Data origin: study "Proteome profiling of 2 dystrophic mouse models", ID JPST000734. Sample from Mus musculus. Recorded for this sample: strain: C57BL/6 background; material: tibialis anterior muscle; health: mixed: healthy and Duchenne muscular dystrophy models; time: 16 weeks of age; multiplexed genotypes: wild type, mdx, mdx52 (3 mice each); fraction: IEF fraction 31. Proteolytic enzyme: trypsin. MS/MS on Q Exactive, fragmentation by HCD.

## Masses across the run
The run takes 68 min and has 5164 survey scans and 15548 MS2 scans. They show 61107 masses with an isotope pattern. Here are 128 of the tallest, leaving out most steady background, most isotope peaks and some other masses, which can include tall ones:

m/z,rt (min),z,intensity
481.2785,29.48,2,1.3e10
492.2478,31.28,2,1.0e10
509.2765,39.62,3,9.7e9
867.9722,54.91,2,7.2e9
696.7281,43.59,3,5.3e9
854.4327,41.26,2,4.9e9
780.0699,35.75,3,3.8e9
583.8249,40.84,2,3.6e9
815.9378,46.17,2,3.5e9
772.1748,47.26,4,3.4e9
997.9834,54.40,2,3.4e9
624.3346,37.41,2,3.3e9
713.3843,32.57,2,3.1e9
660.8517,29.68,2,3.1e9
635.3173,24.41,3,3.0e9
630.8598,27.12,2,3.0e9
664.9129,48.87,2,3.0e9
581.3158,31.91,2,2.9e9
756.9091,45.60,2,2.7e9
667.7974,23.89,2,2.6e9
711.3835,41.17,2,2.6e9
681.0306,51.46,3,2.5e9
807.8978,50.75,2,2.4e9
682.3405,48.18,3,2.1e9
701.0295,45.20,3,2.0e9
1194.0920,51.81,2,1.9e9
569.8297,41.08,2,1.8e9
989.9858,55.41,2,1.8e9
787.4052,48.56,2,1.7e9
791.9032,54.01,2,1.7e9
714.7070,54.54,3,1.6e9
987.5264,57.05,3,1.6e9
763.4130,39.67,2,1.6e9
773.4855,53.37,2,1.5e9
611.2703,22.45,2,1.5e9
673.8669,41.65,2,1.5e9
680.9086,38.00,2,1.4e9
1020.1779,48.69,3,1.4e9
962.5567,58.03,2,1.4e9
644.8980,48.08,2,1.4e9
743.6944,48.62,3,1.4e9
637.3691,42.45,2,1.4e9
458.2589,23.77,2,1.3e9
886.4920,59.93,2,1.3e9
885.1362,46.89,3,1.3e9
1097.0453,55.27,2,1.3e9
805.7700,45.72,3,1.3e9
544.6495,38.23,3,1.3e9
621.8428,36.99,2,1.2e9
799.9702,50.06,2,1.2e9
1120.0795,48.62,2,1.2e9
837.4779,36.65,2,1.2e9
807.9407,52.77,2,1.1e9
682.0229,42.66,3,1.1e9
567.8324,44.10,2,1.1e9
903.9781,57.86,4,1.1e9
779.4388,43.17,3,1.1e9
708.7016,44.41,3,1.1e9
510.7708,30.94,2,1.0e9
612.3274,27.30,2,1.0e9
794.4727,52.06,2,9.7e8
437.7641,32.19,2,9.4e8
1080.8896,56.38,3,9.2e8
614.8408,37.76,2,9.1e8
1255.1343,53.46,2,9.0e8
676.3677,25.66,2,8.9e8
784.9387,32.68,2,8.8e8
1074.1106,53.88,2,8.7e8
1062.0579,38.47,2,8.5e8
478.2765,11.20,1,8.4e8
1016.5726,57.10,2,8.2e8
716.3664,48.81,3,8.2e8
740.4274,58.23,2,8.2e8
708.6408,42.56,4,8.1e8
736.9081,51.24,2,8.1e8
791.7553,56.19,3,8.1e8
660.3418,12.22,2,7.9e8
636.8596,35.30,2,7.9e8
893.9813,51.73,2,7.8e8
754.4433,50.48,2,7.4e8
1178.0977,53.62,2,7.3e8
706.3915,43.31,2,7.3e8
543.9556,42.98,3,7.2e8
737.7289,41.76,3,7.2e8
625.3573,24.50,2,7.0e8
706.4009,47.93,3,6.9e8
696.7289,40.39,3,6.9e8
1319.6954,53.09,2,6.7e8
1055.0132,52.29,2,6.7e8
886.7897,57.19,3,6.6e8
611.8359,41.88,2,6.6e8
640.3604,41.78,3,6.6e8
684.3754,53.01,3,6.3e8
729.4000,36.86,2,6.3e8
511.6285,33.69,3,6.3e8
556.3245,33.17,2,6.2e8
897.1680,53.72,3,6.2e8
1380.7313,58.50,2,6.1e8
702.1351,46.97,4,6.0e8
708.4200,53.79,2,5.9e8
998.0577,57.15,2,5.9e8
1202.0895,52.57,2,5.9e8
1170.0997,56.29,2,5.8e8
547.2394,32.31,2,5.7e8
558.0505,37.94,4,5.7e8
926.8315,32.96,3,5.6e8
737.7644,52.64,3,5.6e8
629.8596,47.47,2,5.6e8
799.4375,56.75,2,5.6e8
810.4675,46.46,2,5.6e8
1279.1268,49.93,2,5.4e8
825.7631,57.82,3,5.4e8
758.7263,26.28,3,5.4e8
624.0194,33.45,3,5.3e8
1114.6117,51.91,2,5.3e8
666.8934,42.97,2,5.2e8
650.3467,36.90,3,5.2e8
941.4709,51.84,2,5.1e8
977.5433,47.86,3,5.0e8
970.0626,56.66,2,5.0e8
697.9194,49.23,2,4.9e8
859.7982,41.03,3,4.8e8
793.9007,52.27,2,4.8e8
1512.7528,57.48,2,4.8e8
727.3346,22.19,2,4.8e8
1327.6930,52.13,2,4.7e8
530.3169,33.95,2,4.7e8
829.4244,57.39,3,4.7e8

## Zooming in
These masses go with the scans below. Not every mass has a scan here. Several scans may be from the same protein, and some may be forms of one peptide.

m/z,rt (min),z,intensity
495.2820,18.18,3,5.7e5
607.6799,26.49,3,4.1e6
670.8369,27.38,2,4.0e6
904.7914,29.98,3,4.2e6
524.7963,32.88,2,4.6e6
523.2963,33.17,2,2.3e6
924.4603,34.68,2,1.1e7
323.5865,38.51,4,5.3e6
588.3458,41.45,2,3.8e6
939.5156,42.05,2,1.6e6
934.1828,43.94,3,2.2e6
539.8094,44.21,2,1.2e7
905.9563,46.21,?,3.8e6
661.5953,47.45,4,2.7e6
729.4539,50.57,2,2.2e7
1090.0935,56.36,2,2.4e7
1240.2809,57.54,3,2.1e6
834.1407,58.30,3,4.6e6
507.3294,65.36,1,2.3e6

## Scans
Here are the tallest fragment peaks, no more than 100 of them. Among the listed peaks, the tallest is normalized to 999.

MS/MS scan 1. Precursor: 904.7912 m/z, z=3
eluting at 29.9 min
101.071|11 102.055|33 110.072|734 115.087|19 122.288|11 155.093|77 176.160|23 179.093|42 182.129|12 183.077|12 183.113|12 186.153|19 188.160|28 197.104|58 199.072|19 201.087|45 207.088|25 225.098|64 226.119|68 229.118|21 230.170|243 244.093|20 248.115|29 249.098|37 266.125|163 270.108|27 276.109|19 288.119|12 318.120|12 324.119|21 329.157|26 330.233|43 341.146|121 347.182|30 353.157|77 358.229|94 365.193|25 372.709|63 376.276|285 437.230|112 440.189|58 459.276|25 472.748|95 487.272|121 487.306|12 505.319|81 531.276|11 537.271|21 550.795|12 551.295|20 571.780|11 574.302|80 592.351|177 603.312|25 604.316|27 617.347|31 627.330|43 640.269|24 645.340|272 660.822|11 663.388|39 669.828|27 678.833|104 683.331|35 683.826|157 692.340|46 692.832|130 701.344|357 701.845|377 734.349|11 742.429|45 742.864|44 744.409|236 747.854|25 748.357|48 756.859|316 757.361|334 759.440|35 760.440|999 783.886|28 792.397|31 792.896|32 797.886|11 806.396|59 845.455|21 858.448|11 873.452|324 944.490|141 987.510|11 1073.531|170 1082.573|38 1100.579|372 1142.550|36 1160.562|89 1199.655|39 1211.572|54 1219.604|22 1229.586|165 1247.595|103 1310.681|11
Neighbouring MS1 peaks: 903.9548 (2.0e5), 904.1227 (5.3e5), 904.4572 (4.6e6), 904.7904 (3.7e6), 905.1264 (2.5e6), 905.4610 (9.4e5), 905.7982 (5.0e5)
Annotated peaks: 101.071 Imm-Q; 102.055 Imm-E; 110.072 Imm-H; 183.077 int(EA-H2O); 197.104 int(SH-CO); 201.087 int(EA); 207.088 int(SH-H2O); 225.098 int(SH); 226.119 int(PQ); 229.118 int(VE); 230.170 cleaved tag; 244.093 int(QD); 266.125 int(HQ); 270.108 int(ESA-H2O); 288.119 int(ESA); 330.233 a1; 341.146 int(PQD); 353.157 int(SHQ); 358.229 b1; 365.193 int(HQV); 376.276 y1; 440.189 int(SSHQ); 459.276 a2; 487.272 b2; 487.306 y2-H2O; 505.319 y2; 550.795 y8^2; 551.295 y8^2+i; 574.302 b3; 592.351 y3; 617.347 a4; 627.330 b4-H2O; 645.340 b4; 663.388 y4; 683.826 b11-H2O^2; 692.832 b11^2; 742.429 y5-H2O; 744.409 b5; 747.854 b12-H2O^2; 748.357 b12-H2O^2+i; 756.859 b12^2; 757.361 b12^2+i; 760.440 y5; 797.886 b13-NH3^2; 806.396 b13^2; 845.455 a6; 858.448 y6-NH3; 873.452 b6; 944.490 b7; 1073.531 b8; 1082.573 y8-H2O; 1100.579 y8; 1142.550 b9-H2O; 1160.562 b9; 1199.655 y9; 1219.604 a10; 1229.586 b10-H2O; 1247.595 b10; 1310.681 y10-NH3
Ranking:
1. (+229.16)-QESAVEAESSHQVPQDPASEK(+229.16) isolated at M+1 | 99%

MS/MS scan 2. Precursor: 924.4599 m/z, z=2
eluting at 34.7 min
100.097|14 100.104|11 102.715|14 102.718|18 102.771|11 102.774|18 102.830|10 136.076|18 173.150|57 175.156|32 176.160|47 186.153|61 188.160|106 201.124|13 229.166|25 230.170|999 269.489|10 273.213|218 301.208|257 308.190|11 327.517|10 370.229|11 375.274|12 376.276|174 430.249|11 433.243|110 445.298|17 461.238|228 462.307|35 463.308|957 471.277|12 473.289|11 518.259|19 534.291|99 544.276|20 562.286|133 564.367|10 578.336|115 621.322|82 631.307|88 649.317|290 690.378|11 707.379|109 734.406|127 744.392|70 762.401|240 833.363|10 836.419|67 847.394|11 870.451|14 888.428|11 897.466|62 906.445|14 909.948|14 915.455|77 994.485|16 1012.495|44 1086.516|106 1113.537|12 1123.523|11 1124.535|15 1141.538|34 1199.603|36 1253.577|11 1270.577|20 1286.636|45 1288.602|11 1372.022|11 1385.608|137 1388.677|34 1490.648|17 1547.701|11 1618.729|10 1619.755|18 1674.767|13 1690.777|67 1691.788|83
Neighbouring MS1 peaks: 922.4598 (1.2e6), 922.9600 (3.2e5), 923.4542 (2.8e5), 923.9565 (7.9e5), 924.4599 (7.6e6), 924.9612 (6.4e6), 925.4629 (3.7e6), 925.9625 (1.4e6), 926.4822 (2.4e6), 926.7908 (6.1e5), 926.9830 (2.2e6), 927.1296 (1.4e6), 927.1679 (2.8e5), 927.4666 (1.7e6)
Annotated peaks: 136.076 Imm-Y; 201.124 int(SL); 230.170 cleaved tag; 273.213 a1; 301.208 b1; 376.276 y1; 433.243 a2; 445.298 y2-H2O; 461.238 b2; 463.308 y2; 534.291 a3; 544.276 b3-H2O; 562.286 b3; 578.336 y3; 621.322 a4; 631.307 b4-H2O; 649.317 b4; 707.379 y4; 734.406 a5; 744.392 b5-H2O; 762.401 b5; 836.419 y5; 915.455 precursor-H2O^2; 994.485 b7-H2O; 1012.495 b7; 1086.516 y7; 1123.523 b8-H2O; 1141.538 b8; 1199.603 y8; 1270.577 b9; 1286.636 y9; 1385.608 b10; 1547.701 y11
Ranking:
1. (+229.16)-AC(+57.02)TSLYSEEDSK(+229.16) | 99%

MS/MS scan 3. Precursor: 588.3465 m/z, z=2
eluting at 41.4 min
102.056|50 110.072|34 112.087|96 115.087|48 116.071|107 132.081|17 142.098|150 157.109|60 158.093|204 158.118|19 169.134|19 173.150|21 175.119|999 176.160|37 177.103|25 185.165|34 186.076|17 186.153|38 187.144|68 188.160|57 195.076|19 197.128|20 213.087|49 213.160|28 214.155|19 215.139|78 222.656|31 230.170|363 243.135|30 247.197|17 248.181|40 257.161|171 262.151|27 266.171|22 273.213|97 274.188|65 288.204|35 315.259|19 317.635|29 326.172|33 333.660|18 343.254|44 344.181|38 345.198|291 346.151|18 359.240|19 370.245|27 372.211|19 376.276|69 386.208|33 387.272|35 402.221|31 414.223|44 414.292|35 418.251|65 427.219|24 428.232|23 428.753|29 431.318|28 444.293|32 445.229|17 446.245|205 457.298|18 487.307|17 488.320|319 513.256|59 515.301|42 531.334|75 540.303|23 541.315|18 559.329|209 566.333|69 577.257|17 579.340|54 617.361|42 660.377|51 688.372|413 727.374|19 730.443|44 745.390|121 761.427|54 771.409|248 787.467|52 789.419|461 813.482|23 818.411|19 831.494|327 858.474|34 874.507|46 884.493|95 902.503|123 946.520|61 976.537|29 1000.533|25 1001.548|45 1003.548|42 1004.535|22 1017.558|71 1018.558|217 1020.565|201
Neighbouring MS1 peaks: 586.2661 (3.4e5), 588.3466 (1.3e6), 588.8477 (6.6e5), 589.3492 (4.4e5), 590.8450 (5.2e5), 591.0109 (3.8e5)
Annotated peaks: 102.056 Imm-E; 112.087 Imm-R-NH3; 157.109 y1-H2O; 158.093 y1-NH3; 175.119 y1; 185.165 int(IV-CO); 187.144 int(TL-CO); 197.128 int(TL-H2O); 213.160 int(IV); 215.139 int(TL); 230.170 cleaved tag; 243.135 int(LE); 257.161 y2-NH3; 274.188 y2; 326.172 int(TLE-H2O); 344.181 int(TLE); 345.198 b1; 370.245 y3-NH3; 387.272 y3; 418.251 a2; 428.232 b2-H2O; 445.229 int(TLET); 446.245 b2; 488.320 y4; 531.334 a3; 541.315 b3-H2O; 559.329 b3; 579.340 precursor-H2O^2; 617.361 y5; 660.377 a4; 688.372 b4; 730.443 y6; 761.427 a5; 771.409 b5-H2O; 789.419 b5; 813.482 y7-H2O; 831.494 y7; 874.507 a6; 884.493 b6-H2O; 902.503 b6
Ranking:
1. (+229.16)-DTLETIVR | 99%

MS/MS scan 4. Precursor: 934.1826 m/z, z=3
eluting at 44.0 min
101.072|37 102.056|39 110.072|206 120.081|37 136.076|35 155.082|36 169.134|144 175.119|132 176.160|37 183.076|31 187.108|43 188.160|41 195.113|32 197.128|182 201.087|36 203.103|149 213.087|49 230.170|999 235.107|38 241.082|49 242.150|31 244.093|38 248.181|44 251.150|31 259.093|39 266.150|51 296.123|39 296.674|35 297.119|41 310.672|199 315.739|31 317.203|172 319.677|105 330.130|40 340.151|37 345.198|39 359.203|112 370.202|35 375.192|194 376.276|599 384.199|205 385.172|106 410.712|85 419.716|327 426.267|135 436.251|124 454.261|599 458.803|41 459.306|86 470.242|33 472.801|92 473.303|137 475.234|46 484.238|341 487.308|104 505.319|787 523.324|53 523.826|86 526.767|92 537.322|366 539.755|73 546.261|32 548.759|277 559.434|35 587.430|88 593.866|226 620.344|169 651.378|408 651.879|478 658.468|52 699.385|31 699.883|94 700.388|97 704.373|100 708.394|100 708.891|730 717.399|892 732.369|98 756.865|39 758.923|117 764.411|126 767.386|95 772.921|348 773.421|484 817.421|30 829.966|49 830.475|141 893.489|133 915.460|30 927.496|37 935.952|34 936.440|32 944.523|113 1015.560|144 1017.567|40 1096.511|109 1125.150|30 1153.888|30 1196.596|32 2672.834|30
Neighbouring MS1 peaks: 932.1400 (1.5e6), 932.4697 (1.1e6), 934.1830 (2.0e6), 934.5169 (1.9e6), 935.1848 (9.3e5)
Annotated peaks: 101.072 Imm-Q; 102.056 Imm-E; 213.087 int(PD); 230.170 cleaved tag; 242.150 int(QI); 244.093 int(DQ); 310.672 y3^2; 359.203 y4^2; 376.276 y1; 472.801 b5^2; 487.308 y2-H2O; 505.319 y2; 537.322 b6^2; 559.434 a1; 587.430 b1; 593.866 b7^2; 620.344 y3; 651.378 b8^2; 651.879 b8^2+i; 658.468 b2; 699.385 y4-H2O; 699.883 b9-H2O^2; 700.388 b9-NH3^2; 708.891 b9^2; 717.399 y4; 764.411 b10-NH3^2; 772.921 b10^2; 773.421 b10^2+i; 830.475 y5; 893.489 b12^2; 927.496 y6-NH3; 944.523 y6; 1015.560 y7
Ranking:
1. (+229.16)-K(+229.16)AGTQELDDQIQANLPDEK(+229.16) | 99%

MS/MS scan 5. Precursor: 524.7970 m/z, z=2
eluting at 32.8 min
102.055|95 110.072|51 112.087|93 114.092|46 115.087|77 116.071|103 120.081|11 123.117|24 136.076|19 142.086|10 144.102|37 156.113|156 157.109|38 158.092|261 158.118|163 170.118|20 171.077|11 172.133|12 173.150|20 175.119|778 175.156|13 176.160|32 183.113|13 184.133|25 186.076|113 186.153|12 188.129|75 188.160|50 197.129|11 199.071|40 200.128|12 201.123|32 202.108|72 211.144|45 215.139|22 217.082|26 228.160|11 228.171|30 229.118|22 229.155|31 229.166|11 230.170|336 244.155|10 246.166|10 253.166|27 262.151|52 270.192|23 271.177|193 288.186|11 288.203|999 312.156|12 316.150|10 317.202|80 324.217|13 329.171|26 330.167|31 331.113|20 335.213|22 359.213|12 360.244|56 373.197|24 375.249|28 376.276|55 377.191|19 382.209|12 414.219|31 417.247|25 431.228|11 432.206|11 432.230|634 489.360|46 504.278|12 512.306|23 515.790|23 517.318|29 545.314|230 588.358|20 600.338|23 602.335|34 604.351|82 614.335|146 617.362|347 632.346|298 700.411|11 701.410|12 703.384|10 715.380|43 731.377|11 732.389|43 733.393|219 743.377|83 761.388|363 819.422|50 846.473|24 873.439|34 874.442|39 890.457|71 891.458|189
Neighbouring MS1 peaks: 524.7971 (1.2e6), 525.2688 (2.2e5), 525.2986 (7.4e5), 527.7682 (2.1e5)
Annotated peaks: 102.055 Imm-E; 112.087 Imm-R-NH3; 157.109 y1-H2O; 158.092 y1-NH3; 175.119 y1; 183.113 int(LS-H2O); 199.071 int(SE-H2O); 201.123 int(LS); 217.082 int(SE); 229.118 int(DL); 230.170 cleaved tag; 270.192 y2-H2O; 271.177 y2-NH3; 288.203 y2; 312.156 int(LSE-H2O); 316.150 int(DLS); 317.202 b1; 330.167 int(LSE); 414.219 b2-H2O; 417.247 y3; 432.230 b2; 504.278 y4; 515.790 precursor-H2O^2; 517.318 a3; 545.314 b3; 600.338 y5-NH3; 604.351 a4; 614.335 b4-H2O; 617.362 y5; 632.346 b4; 732.389 y6; 733.393 a5; 743.377 b5-H2O; 761.388 b5
Ranking:
1. (+229.16)-SDLSELR | 85%
2. (+229.16)-SDISELR | 15%

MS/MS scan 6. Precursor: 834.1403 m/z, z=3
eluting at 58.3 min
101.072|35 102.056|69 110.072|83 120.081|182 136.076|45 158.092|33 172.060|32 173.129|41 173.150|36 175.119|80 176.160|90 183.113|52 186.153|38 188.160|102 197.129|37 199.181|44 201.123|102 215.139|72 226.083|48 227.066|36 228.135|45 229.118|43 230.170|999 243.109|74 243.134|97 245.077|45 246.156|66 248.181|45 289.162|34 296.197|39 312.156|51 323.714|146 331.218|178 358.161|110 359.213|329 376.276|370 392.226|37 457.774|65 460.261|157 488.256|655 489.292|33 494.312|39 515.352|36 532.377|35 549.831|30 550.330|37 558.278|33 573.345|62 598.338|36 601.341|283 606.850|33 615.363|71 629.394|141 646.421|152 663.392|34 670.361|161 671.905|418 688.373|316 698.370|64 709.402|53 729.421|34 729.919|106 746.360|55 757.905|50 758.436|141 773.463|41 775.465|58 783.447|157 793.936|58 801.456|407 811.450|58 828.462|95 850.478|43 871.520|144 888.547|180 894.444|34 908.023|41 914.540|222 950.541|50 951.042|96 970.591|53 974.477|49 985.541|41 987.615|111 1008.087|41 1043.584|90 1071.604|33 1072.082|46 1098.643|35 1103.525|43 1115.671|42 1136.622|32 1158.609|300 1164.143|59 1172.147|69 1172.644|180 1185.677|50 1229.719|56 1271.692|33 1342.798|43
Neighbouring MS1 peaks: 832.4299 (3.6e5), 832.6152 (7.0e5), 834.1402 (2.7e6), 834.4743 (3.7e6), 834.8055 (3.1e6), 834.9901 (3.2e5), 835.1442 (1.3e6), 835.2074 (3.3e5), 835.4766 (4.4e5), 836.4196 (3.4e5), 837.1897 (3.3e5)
Annotated peaks: 102.056 Imm-E; 110.072 Imm-H; 230.170 cleaved tag; 331.218 a1; 359.213 b1; 376.276 y1; 460.261 a2; 488.256 b2; 573.345 a3; 601.341 b3; 670.361 b4-H2O; 688.373 b4; 729.421 y8^2; 773.463 a5; 783.447 b5-H2O; 793.936 y9^2; 801.456 b5; 828.462 precursor-NH3^3; 850.478 y10^2; 914.540 b6; 950.541 y12^2; 951.042 y12^2+i; 1043.584 b7; 1071.604 y14^2
Ranking:
1. (+229.16)-EEISLLEHEK(+229.16)ESELK(+229.16) | 99%

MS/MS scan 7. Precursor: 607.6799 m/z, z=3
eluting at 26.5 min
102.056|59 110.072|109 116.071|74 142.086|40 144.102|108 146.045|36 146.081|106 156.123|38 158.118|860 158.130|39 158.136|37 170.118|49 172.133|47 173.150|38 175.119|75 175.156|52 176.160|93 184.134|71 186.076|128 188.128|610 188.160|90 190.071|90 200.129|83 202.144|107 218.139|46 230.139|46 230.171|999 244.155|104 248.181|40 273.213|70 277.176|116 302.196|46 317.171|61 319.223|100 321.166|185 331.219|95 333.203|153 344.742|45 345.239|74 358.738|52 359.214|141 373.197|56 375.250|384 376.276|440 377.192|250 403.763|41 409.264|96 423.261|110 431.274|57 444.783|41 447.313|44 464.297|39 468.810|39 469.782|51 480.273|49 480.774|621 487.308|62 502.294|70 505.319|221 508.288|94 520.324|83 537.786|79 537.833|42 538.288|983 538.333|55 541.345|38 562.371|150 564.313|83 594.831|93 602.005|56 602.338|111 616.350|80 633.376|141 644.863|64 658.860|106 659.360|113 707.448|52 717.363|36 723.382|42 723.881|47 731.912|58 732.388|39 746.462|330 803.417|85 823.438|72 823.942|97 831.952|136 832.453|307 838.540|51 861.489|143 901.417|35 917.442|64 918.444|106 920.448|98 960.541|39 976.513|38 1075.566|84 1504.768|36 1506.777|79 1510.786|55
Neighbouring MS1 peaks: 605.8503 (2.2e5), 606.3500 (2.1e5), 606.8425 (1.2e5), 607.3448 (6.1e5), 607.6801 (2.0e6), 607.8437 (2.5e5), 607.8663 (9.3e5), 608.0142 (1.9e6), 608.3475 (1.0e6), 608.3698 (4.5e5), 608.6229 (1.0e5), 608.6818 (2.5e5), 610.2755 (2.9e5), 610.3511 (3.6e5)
Annotated peaks: 102.056 Imm-E; 230.171 cleaved tag; 244.155 y2-H2O^2; 331.219 a1; 358.738 b2^2; 359.214 b1; 376.276 y1; 423.261 b3^2; 480.774 b4^2; 487.308 y2-H2O; 505.319 y2; 538.288 b5^2; 594.831 b6^2; 602.005 precursor-NH3^3; 602.338 int(K(+229.16)ED); 616.350 y3-NH3; 633.376 y3; 658.860 b7^2; 659.360 b7^2+i; 717.363 int(K(+229.16)EDD); 723.382 b8^2; 723.881 b8^2+i; 731.912 y8^2; 746.462 y4; 861.489 y5; 960.541 b4; 976.513 y6; 1075.566 b5
Ranking:
1. (+229.16)-EK(+229.16)EDDLQEK(+229.16) | 99%

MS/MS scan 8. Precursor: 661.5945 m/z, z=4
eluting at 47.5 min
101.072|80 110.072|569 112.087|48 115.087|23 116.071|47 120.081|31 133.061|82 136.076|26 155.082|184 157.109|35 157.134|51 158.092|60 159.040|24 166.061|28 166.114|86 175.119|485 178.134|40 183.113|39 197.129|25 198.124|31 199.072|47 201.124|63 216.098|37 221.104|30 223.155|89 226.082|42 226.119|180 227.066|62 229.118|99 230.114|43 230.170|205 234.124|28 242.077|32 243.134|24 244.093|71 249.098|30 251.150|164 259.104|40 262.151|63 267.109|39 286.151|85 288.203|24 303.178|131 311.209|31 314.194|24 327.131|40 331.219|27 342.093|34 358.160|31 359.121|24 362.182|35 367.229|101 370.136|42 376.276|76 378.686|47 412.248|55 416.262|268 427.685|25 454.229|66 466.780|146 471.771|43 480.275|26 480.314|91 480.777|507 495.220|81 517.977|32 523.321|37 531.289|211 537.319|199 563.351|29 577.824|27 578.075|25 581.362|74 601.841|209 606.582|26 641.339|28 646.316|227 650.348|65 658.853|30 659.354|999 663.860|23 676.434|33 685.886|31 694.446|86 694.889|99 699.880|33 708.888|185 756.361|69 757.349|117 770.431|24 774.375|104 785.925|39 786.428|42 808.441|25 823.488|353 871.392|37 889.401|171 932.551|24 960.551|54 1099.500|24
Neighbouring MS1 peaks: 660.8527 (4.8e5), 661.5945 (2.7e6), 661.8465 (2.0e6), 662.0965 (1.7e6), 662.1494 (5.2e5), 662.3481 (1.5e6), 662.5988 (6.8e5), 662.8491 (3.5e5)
Annotated peaks: 101.072 Imm-Q; 110.072 Imm-H; 112.087 Imm-R-NH3; 155.082 int(PG); 157.109 y1-H2O; 158.092 y1-NH3; 175.119 y1; 197.129 int(VP); 201.124 int(LD-CO); 216.098 int(DQ-CO); 223.155 int(HL-CO); 226.119 int(PGA); 229.118 int(LD); 230.170 cleaved tag; 243.134 int(LE); 244.093 int(DQ); 249.098 int(EH-H2O); 251.150 int(HL); 267.109 int(EH); 286.151 y2-NH3; 303.178 y2; 358.160 int(LED); 359.121 int(DQD); 367.229 b1; 378.686 y6-H2O^2; 412.248 b5^2; 416.262 y3; 454.229 int(PGALD); 471.771 b6-H2O^2; 480.314 b2; 480.777 b6^2; 495.220 int(HLED); 531.289 y4; 537.319 b7^2; 563.351 b3-H2O; 581.362 b3; 601.841 b8^2; 646.316 y5; 650.348 b9-H2O^2; 659.354 b9^2; 676.434 b4-H2O; 694.446 b4; 699.880 b10-H2O^2; 708.888 b10^2; 756.361 y6-H2O; 757.349 y6-NH3; 774.375 y6; 785.925 b12^2; 786.428 b12^2+i; 823.488 b5; 871.392 y7-H2O; 889.401 y7; 932.551 a6; 960.551 b6
Ranking:
1. (+229.16)-HITLEHLEDVPGALDQDDLQR | 99%

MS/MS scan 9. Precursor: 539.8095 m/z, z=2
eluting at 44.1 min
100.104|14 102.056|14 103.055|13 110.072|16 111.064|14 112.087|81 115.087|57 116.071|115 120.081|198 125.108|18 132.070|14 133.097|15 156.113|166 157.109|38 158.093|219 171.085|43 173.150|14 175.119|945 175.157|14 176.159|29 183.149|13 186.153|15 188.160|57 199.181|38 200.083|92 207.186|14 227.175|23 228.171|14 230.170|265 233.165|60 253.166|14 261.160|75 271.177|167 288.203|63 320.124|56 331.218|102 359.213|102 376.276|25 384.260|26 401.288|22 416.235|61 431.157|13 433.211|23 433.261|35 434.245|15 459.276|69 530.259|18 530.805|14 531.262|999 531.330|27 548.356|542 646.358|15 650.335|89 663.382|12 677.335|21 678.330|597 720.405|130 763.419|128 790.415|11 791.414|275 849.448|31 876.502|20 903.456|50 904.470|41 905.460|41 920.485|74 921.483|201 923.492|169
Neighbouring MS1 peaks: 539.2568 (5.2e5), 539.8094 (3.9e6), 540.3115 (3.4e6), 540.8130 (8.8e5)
Annotated peaks: 102.056 Imm-E; 112.087 Imm-R-NH3; 120.081 Imm-F; 157.109 y1-H2O; 158.093 y1-NH3; 175.119 y1; 199.181 int(LL-CO); 227.175 int(LL); 230.170 cleaved tag; 233.165 int(FL-CO); 261.160 int(FL); 271.177 y2-NH3; 288.203 y2; 320.124 int(GDF); 331.218 a1; 359.213 b1; 384.260 y3-NH3; 401.288 y3; 416.235 b2; 433.211 int(GDFL); 530.805 precursor-H2O^2; 531.262 b3; 531.330 y4-NH3; 548.356 y4; 646.358 y5-NH3; 650.335 a4; 663.382 y5; 678.330 b4; 720.405 y6; 763.419 a5; 791.414 b5
Ranking:
1. (+229.16)-EGDFLLR | 98%

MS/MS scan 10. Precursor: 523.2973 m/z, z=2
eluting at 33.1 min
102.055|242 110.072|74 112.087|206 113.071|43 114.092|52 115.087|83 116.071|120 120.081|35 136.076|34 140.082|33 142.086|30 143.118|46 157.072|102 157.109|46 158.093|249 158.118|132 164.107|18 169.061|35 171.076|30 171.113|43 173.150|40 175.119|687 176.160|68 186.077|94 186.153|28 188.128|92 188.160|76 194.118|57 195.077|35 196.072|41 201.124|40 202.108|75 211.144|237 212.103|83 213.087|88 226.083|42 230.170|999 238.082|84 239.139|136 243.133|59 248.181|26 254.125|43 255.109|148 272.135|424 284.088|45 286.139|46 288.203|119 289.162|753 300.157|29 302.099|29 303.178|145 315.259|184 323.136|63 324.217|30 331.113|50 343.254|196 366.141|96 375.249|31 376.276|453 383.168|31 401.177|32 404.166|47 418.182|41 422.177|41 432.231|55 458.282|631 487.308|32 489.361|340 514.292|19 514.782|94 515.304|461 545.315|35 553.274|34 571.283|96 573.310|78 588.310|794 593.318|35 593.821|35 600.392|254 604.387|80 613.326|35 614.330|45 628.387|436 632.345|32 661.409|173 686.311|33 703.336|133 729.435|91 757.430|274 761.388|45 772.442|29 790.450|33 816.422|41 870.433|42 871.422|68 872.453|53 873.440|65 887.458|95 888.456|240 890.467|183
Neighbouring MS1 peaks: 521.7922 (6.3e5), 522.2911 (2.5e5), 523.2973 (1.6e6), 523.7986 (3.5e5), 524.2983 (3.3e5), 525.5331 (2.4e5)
Annotated peaks: 102.055 Imm-E; 112.087 Imm-R-NH3; 143.118 int(GL-CO); 157.109 y1-H2O; 158.093 y1-NH3; 171.113 int(GL); 175.119 y1; 230.170 cleaved tag; 243.133 int(LE); 272.135 y2-NH3; 286.139 int(N(+0.98)GL); 289.162 y2; 300.157 int(GLE); 315.259 a1; 343.254 b1; 401.177 y3-NH3; 458.282 b2; 487.308 a3; 514.292 precursor-H2O^2; 514.782 precursor-NH3^2; 515.304 b3; 571.283 y5-NH3; 588.310 y5; 600.392 a4; 628.387 b4; 686.311 y6-NH3; 703.336 y6; 729.435 a5; 757.430 b5
Ranking:
1. (+229.16)-IN(+0.98)GLENR | 99%

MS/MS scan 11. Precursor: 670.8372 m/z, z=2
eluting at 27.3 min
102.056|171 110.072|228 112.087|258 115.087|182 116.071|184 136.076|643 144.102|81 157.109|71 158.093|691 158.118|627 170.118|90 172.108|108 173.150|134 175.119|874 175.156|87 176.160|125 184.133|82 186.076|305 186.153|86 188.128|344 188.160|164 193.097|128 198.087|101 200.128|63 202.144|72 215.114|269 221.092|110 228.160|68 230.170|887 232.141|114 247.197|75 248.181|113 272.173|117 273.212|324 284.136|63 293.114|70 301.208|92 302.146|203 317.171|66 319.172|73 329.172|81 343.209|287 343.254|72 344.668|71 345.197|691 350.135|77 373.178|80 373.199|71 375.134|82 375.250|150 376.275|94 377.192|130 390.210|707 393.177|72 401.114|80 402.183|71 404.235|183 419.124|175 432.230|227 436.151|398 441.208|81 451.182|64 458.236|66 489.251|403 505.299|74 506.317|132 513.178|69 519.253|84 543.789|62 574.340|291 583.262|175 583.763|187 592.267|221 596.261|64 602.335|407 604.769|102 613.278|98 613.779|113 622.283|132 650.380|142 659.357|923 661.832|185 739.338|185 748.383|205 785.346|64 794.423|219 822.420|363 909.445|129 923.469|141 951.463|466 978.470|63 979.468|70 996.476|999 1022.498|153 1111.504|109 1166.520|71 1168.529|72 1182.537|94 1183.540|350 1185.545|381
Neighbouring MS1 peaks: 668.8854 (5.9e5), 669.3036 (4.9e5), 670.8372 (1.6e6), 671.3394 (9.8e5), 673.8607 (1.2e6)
Annotated peaks: 102.056 Imm-E; 112.087 Imm-R-NH3; 136.076 Imm-Y; 157.109 y1-H2O; 158.093 y1-NH3; 175.119 y1; 193.097 int(GY-CO); 215.114 y2-NH3; 221.092 int(GY); 230.170 cleaved tag; 232.141 y2; 293.114 int(YE); 302.146 y3-NH3; 319.172 y3; 345.197 b1; 350.135 int(GYE); 390.210 y4; 404.235 a2; 432.230 b2; 451.182 int(YEAS); 489.251 b3; 519.253 y5; 574.340 a4; 602.335 b4; 659.357 b5; 661.832 precursor-H2O^2; 739.338 y7; 794.423 a6; 822.420 b6; 909.445 y9; 923.469 a7; 951.463 b7; 978.470 y10-H2O; 979.468 y10-H2O+i; 996.476 y10; 1022.498 b8
Ranking:
1. (+229.16)-DSGLGYEASGR | 99%

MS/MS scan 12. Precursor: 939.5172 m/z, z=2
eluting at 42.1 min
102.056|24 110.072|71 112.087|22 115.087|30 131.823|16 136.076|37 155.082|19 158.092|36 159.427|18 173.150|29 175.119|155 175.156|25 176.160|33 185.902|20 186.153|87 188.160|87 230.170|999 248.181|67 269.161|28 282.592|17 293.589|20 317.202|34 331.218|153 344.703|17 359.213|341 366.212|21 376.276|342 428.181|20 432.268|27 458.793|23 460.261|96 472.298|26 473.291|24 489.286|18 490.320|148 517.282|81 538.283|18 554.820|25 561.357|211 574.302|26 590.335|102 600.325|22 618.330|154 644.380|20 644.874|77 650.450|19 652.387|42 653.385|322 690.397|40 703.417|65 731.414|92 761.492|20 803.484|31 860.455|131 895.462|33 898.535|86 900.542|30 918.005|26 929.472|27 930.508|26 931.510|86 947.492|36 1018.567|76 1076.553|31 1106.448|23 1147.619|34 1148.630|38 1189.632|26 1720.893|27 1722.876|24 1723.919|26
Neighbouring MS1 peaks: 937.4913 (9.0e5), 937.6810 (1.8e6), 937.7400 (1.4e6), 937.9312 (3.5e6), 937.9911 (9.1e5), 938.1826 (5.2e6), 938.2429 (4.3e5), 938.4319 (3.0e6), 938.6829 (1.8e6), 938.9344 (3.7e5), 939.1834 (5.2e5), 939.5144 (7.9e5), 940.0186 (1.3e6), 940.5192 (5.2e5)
Annotated peaks: 102.056 Imm-E; 230.170 cleaved tag; 331.218 a1; 359.213 b1; 376.276 y1; 432.268 a2; 460.261 b2; 473.291 y2-NH3; 489.286 a3; 490.320 y2; 517.282 b3; 561.357 y3; 590.335 a4; 600.325 b4-H2O; 618.330 b4; 690.397 y4; 703.417 a5; 731.414 b5; 803.484 y5; 860.455 b6; 929.472 b7-H2O; 930.508 precursor-H2O^2; 947.492 b7; 1018.567 y7; 1147.619 y8; 1148.630 y8+i
Ranking:
1. (+229.16)-ETGTLESQLEANK(+229.16) | 99%

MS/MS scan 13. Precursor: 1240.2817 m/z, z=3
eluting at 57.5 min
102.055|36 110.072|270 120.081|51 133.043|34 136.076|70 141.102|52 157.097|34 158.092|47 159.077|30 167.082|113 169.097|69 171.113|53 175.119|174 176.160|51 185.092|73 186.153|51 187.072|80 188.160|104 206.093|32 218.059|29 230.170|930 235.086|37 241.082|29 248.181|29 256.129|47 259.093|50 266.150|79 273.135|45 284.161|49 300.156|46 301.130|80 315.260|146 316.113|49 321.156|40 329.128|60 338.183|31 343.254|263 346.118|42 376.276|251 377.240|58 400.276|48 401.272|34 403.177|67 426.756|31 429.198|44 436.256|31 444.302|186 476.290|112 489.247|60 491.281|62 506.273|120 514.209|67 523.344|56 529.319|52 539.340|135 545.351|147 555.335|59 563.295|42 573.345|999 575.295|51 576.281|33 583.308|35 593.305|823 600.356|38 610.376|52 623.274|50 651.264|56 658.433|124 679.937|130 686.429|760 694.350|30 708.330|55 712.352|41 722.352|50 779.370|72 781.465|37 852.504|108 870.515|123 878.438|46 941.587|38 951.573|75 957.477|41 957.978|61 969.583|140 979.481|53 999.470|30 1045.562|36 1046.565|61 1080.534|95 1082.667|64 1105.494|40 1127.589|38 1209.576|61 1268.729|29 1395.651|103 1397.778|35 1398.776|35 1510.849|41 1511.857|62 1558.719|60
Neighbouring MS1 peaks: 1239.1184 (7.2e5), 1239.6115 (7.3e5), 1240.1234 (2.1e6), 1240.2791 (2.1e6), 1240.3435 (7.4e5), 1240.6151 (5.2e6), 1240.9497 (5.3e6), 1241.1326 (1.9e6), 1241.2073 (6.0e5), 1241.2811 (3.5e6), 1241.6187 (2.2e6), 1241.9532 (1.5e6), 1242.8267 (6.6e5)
Annotated peaks: 102.055 Imm-E; 110.072 Imm-H; 133.043 Imm-C(cam); 136.076 Imm-Y; 141.102 int(PA-CO); 157.097 int(PS-CO); 158.092 y1-NH3; 159.077 int(GE-CO); 167.082 int(PS-H2O); 169.097 int(PA); 171.113 int(LG); 175.119 y1; 185.092 int(PS); 187.072 int(GE); 218.059 int(C(+57.02)G); 230.170 cleaved tag; 241.082 int(EE-H2O); 256.129 int(SPA); 259.093 int(EE); 266.150 int(PSV-H2O); 273.135 int(HY-CO); 284.161 int(PSV); 300.156 int(LGE); 301.130 int(HY); 315.260 a1; 316.113 int(GEE); 321.156 y2-NH3; 329.128 int(PAC(+57.02)); 338.183 y2; 343.254 b1; 346.118 int(C(+57.02)GQ); 429.198 int(LGEE); 444.302 b2; 489.247 y4-NH3; 506.273 y4; 514.209 int(PAC(+57.02)GQ); 545.351 a3; 555.335 b3-H2O; 573.345 b3; 575.295 y5-H2O; 576.281 y5-NH3; 583.308 int(PSVLGE); 593.305 y5; 651.264 int(PAC(+57.02)GQH); 658.433 a4; 686.429 b4; 708.330 y6; 779.370 y7; 852.504 b6-H2O; 870.515 b6; 878.438 y8; 941.587 a7; 951.573 b7-H2O; 969.583 b7; 979.481 y9; 1080.534 y10; 1082.667 b8; 1209.576 y11; 1268.729 b10; 1395.651 y12; 1397.778 b11; 1398.776 b11+i; 1510.849 b12; 1511.857 b12+i; 1558.719 y13
Ranking:
1. (+229.16)-LTEIPSVLGEELPAC(+57.02)GQHYWETTVADSPAYR | 99%

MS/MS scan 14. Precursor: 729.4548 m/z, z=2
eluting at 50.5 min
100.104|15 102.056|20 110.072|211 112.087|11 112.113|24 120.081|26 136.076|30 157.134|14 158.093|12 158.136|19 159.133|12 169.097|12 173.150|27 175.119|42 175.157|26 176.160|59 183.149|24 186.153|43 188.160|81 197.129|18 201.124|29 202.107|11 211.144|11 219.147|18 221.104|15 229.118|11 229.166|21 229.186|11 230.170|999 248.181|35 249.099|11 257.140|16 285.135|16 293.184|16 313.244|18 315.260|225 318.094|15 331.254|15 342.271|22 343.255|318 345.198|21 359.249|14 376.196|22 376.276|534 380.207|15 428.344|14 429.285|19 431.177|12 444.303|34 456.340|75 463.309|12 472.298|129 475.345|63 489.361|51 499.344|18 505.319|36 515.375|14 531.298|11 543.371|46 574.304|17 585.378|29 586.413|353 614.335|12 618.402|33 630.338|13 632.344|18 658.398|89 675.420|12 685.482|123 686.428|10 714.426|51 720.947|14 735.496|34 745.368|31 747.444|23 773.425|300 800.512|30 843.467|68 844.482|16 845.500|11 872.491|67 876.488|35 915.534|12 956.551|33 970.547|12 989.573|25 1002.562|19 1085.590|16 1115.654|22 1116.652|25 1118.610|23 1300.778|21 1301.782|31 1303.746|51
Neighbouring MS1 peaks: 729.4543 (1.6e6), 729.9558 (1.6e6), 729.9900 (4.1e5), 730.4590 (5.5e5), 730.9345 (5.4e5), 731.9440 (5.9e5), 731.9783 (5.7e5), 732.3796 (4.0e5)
Annotated peaks: 183.149 int(PI-CO); 197.129 int(VP); 201.124 int(LS); 211.144 int(PI); 230.170 cleaved tag; 315.260 a1; 318.094 int(SDD); 343.255 b1; 359.249 y1-NH3; 376.276 y1; 428.344 a2; 431.177 int(LSDD); 456.340 b2; 489.361 y2; 515.375 a3; 543.371 b3; 586.413 y3; 658.398 b4; 685.482 y4; 720.947 precursor-NH3^2; 773.425 b5; 800.512 y5; 872.491 b6; 915.534 y6; 1002.562 y7; 1115.654 y8; 1116.652 y8+i
Ranking:
1. (+229.16)-ILSDDVPIK(+229.16) | 99%

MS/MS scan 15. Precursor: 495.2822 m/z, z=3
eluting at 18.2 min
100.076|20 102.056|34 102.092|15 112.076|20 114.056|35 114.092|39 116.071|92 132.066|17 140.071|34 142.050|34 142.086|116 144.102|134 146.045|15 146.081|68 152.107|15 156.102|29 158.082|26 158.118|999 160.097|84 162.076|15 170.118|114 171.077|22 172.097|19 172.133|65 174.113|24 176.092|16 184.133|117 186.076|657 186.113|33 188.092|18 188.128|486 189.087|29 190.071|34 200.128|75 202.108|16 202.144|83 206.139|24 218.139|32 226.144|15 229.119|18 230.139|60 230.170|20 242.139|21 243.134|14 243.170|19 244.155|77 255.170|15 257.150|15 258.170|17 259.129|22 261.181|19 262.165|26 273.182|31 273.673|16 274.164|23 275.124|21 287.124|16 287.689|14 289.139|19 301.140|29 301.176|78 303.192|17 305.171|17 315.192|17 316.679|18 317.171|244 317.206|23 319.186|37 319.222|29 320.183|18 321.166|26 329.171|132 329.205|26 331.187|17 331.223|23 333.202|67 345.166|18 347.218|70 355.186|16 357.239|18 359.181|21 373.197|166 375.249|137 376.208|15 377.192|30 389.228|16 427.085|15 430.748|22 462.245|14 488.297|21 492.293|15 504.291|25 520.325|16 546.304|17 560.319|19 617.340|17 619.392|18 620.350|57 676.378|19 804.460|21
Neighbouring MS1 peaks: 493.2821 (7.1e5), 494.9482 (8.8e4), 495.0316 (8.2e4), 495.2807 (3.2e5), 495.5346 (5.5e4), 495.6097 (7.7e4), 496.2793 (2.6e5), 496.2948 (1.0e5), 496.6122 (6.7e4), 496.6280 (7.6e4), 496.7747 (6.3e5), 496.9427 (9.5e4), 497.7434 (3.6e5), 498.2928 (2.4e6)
Annotated peaks: none made
Ranking: unknown

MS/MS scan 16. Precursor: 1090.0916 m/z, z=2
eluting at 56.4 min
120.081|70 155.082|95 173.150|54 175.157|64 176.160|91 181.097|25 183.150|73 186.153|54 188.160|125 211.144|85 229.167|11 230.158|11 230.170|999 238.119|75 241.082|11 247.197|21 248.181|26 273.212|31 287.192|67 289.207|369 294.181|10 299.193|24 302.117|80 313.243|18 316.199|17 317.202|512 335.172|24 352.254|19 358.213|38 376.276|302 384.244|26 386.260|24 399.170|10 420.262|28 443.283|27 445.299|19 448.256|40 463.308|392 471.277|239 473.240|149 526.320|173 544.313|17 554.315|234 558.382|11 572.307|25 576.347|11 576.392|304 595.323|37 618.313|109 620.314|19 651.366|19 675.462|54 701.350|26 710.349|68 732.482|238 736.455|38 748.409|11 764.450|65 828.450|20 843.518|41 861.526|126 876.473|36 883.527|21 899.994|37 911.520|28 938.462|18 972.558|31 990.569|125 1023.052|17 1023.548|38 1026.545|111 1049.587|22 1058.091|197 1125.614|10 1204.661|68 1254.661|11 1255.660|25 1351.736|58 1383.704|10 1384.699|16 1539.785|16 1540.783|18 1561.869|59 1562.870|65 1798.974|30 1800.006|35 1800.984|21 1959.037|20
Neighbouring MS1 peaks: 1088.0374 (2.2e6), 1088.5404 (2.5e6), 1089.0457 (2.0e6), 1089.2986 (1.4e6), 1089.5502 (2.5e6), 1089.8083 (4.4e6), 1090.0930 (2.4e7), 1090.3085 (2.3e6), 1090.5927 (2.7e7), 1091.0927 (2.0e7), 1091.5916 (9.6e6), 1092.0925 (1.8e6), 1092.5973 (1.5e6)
Annotated peaks: 120.081 Imm-F; 155.082 int(PG); 183.150 int(PL-CO); 211.144 int(PL); 230.170 cleaved tag; 289.207 a1; 302.117 int(PGM(+15.99)); 317.202 b1; 358.213 int(PLF); 376.276 y1; 386.260 a2; 399.170 int(PGM(+15.99)P); 443.283 a3; 445.299 y2-H2O; 463.308 y2; 471.277 b3; 473.240 int(PLFD); 554.315 b4-CH4SO; 558.382 y3-H2O; 572.307 int(PLFDV); 576.392 y3; 618.313 b4; 651.366 b5-CH4SO; 675.462 y4; 701.350 int(PLFDVE); 732.482 y5; 764.450 b6-CH4SO; 828.450 b6; 843.518 y6-H2O; 861.526 y6; 911.520 b7-CH4SO; 972.558 y7-H2O; 990.569 y7; 1026.545 b8-CH4SO; 1058.091 precursor-CH4SO^2; 1125.614 b9-CH4SO; 1204.661 y9; 1254.661 b10-CH4SO; 1351.736 y10; 1383.704 b11-CH4SO; 1384.699 b11-CH4SO+i; 1539.785 b13-CH4SO; 1540.783 b13-CH4SO+i; 1561.869 y12; 1562.870 y12+i; 1798.974 y15-CH4SO
Ranking:
1. (+229.16)-SPGM(+15.99)PLFDVEEGVLSK(+229.16) | 99%

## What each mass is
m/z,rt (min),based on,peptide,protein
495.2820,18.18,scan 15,not assigned,-
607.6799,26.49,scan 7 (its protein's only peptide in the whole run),(+229.16)-EK(+229.16)EDDLQEK(+229.16),Akap9 (rests on one peptide)
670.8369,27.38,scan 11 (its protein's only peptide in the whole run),(+229.16)-DSGLGYEASGR,Limd1 (rests on one peptide)
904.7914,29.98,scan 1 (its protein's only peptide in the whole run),(+229.16)-QESAVEAESSHQVPQDPASEK(+229.16) isolated at M+1,Tacc2 (rests on one peptide)
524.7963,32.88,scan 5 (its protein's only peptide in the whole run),(+229.16)-SDLSELR,Arhgef17 (rests on one peptide)
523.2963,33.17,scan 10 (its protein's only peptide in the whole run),(+229.16)-IN(+0.98)GLENR,Flnb (rests on one peptide)
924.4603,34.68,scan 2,(+229.16)-AC(+57.02)TSLYSEEDSK(+229.16),Acacb
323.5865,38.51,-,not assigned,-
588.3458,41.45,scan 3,(+229.16)-DTLETIVR,Cmya5
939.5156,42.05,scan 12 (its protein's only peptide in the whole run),(+229.16)-ETGTLESQLEANK(+229.16),Spta1 (rests on one peptide)
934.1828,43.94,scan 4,(+229.16)-K(+229.16)AGTQELDDQIQANLPDEK(+229.16),Capn1
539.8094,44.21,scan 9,(+229.16)-EGDFLLR,Capn1 (or a close relative)
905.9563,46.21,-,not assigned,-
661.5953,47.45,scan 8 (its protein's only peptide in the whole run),(+229.16)-HITLEHLEDVPGALDQDDLQR,Ank2 (rests on one peptide)
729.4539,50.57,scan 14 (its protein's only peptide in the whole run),(+229.16)-ILSDDVPIK(+229.16),Rad23a (rests on one peptide)
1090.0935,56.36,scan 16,(+229.16)-SPGM(+15.99)PLFDVEEGVLSK(+229.16),Cmya5
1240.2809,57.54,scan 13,(+229.16)-LTEIPSVLGEELPAC(+57.02)GQHYWETTVADSPAYR,Cmya5
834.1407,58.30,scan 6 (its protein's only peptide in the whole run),(+229.16)-EEISLLEHEK(+229.16)ESELK(+229.16),Ccdc136 (rests on one peptide)
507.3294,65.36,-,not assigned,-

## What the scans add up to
- Scans 3, 13 and 16: 3 peptides of Cardiomyopathy-associated protein 5 (Cmya5, Q70KF4). These scans cover residues 2830-2845, 3307-3314 and 3598-3628 of its 3739 residues.
- Scans 4 and 9: 2 peptides of Calpain-1 catalytic subunit (Capn1, O35350). These scans cover residues 505-511 and 517-535 of its 713 residues. 1 of the peptides could also come from a close relative.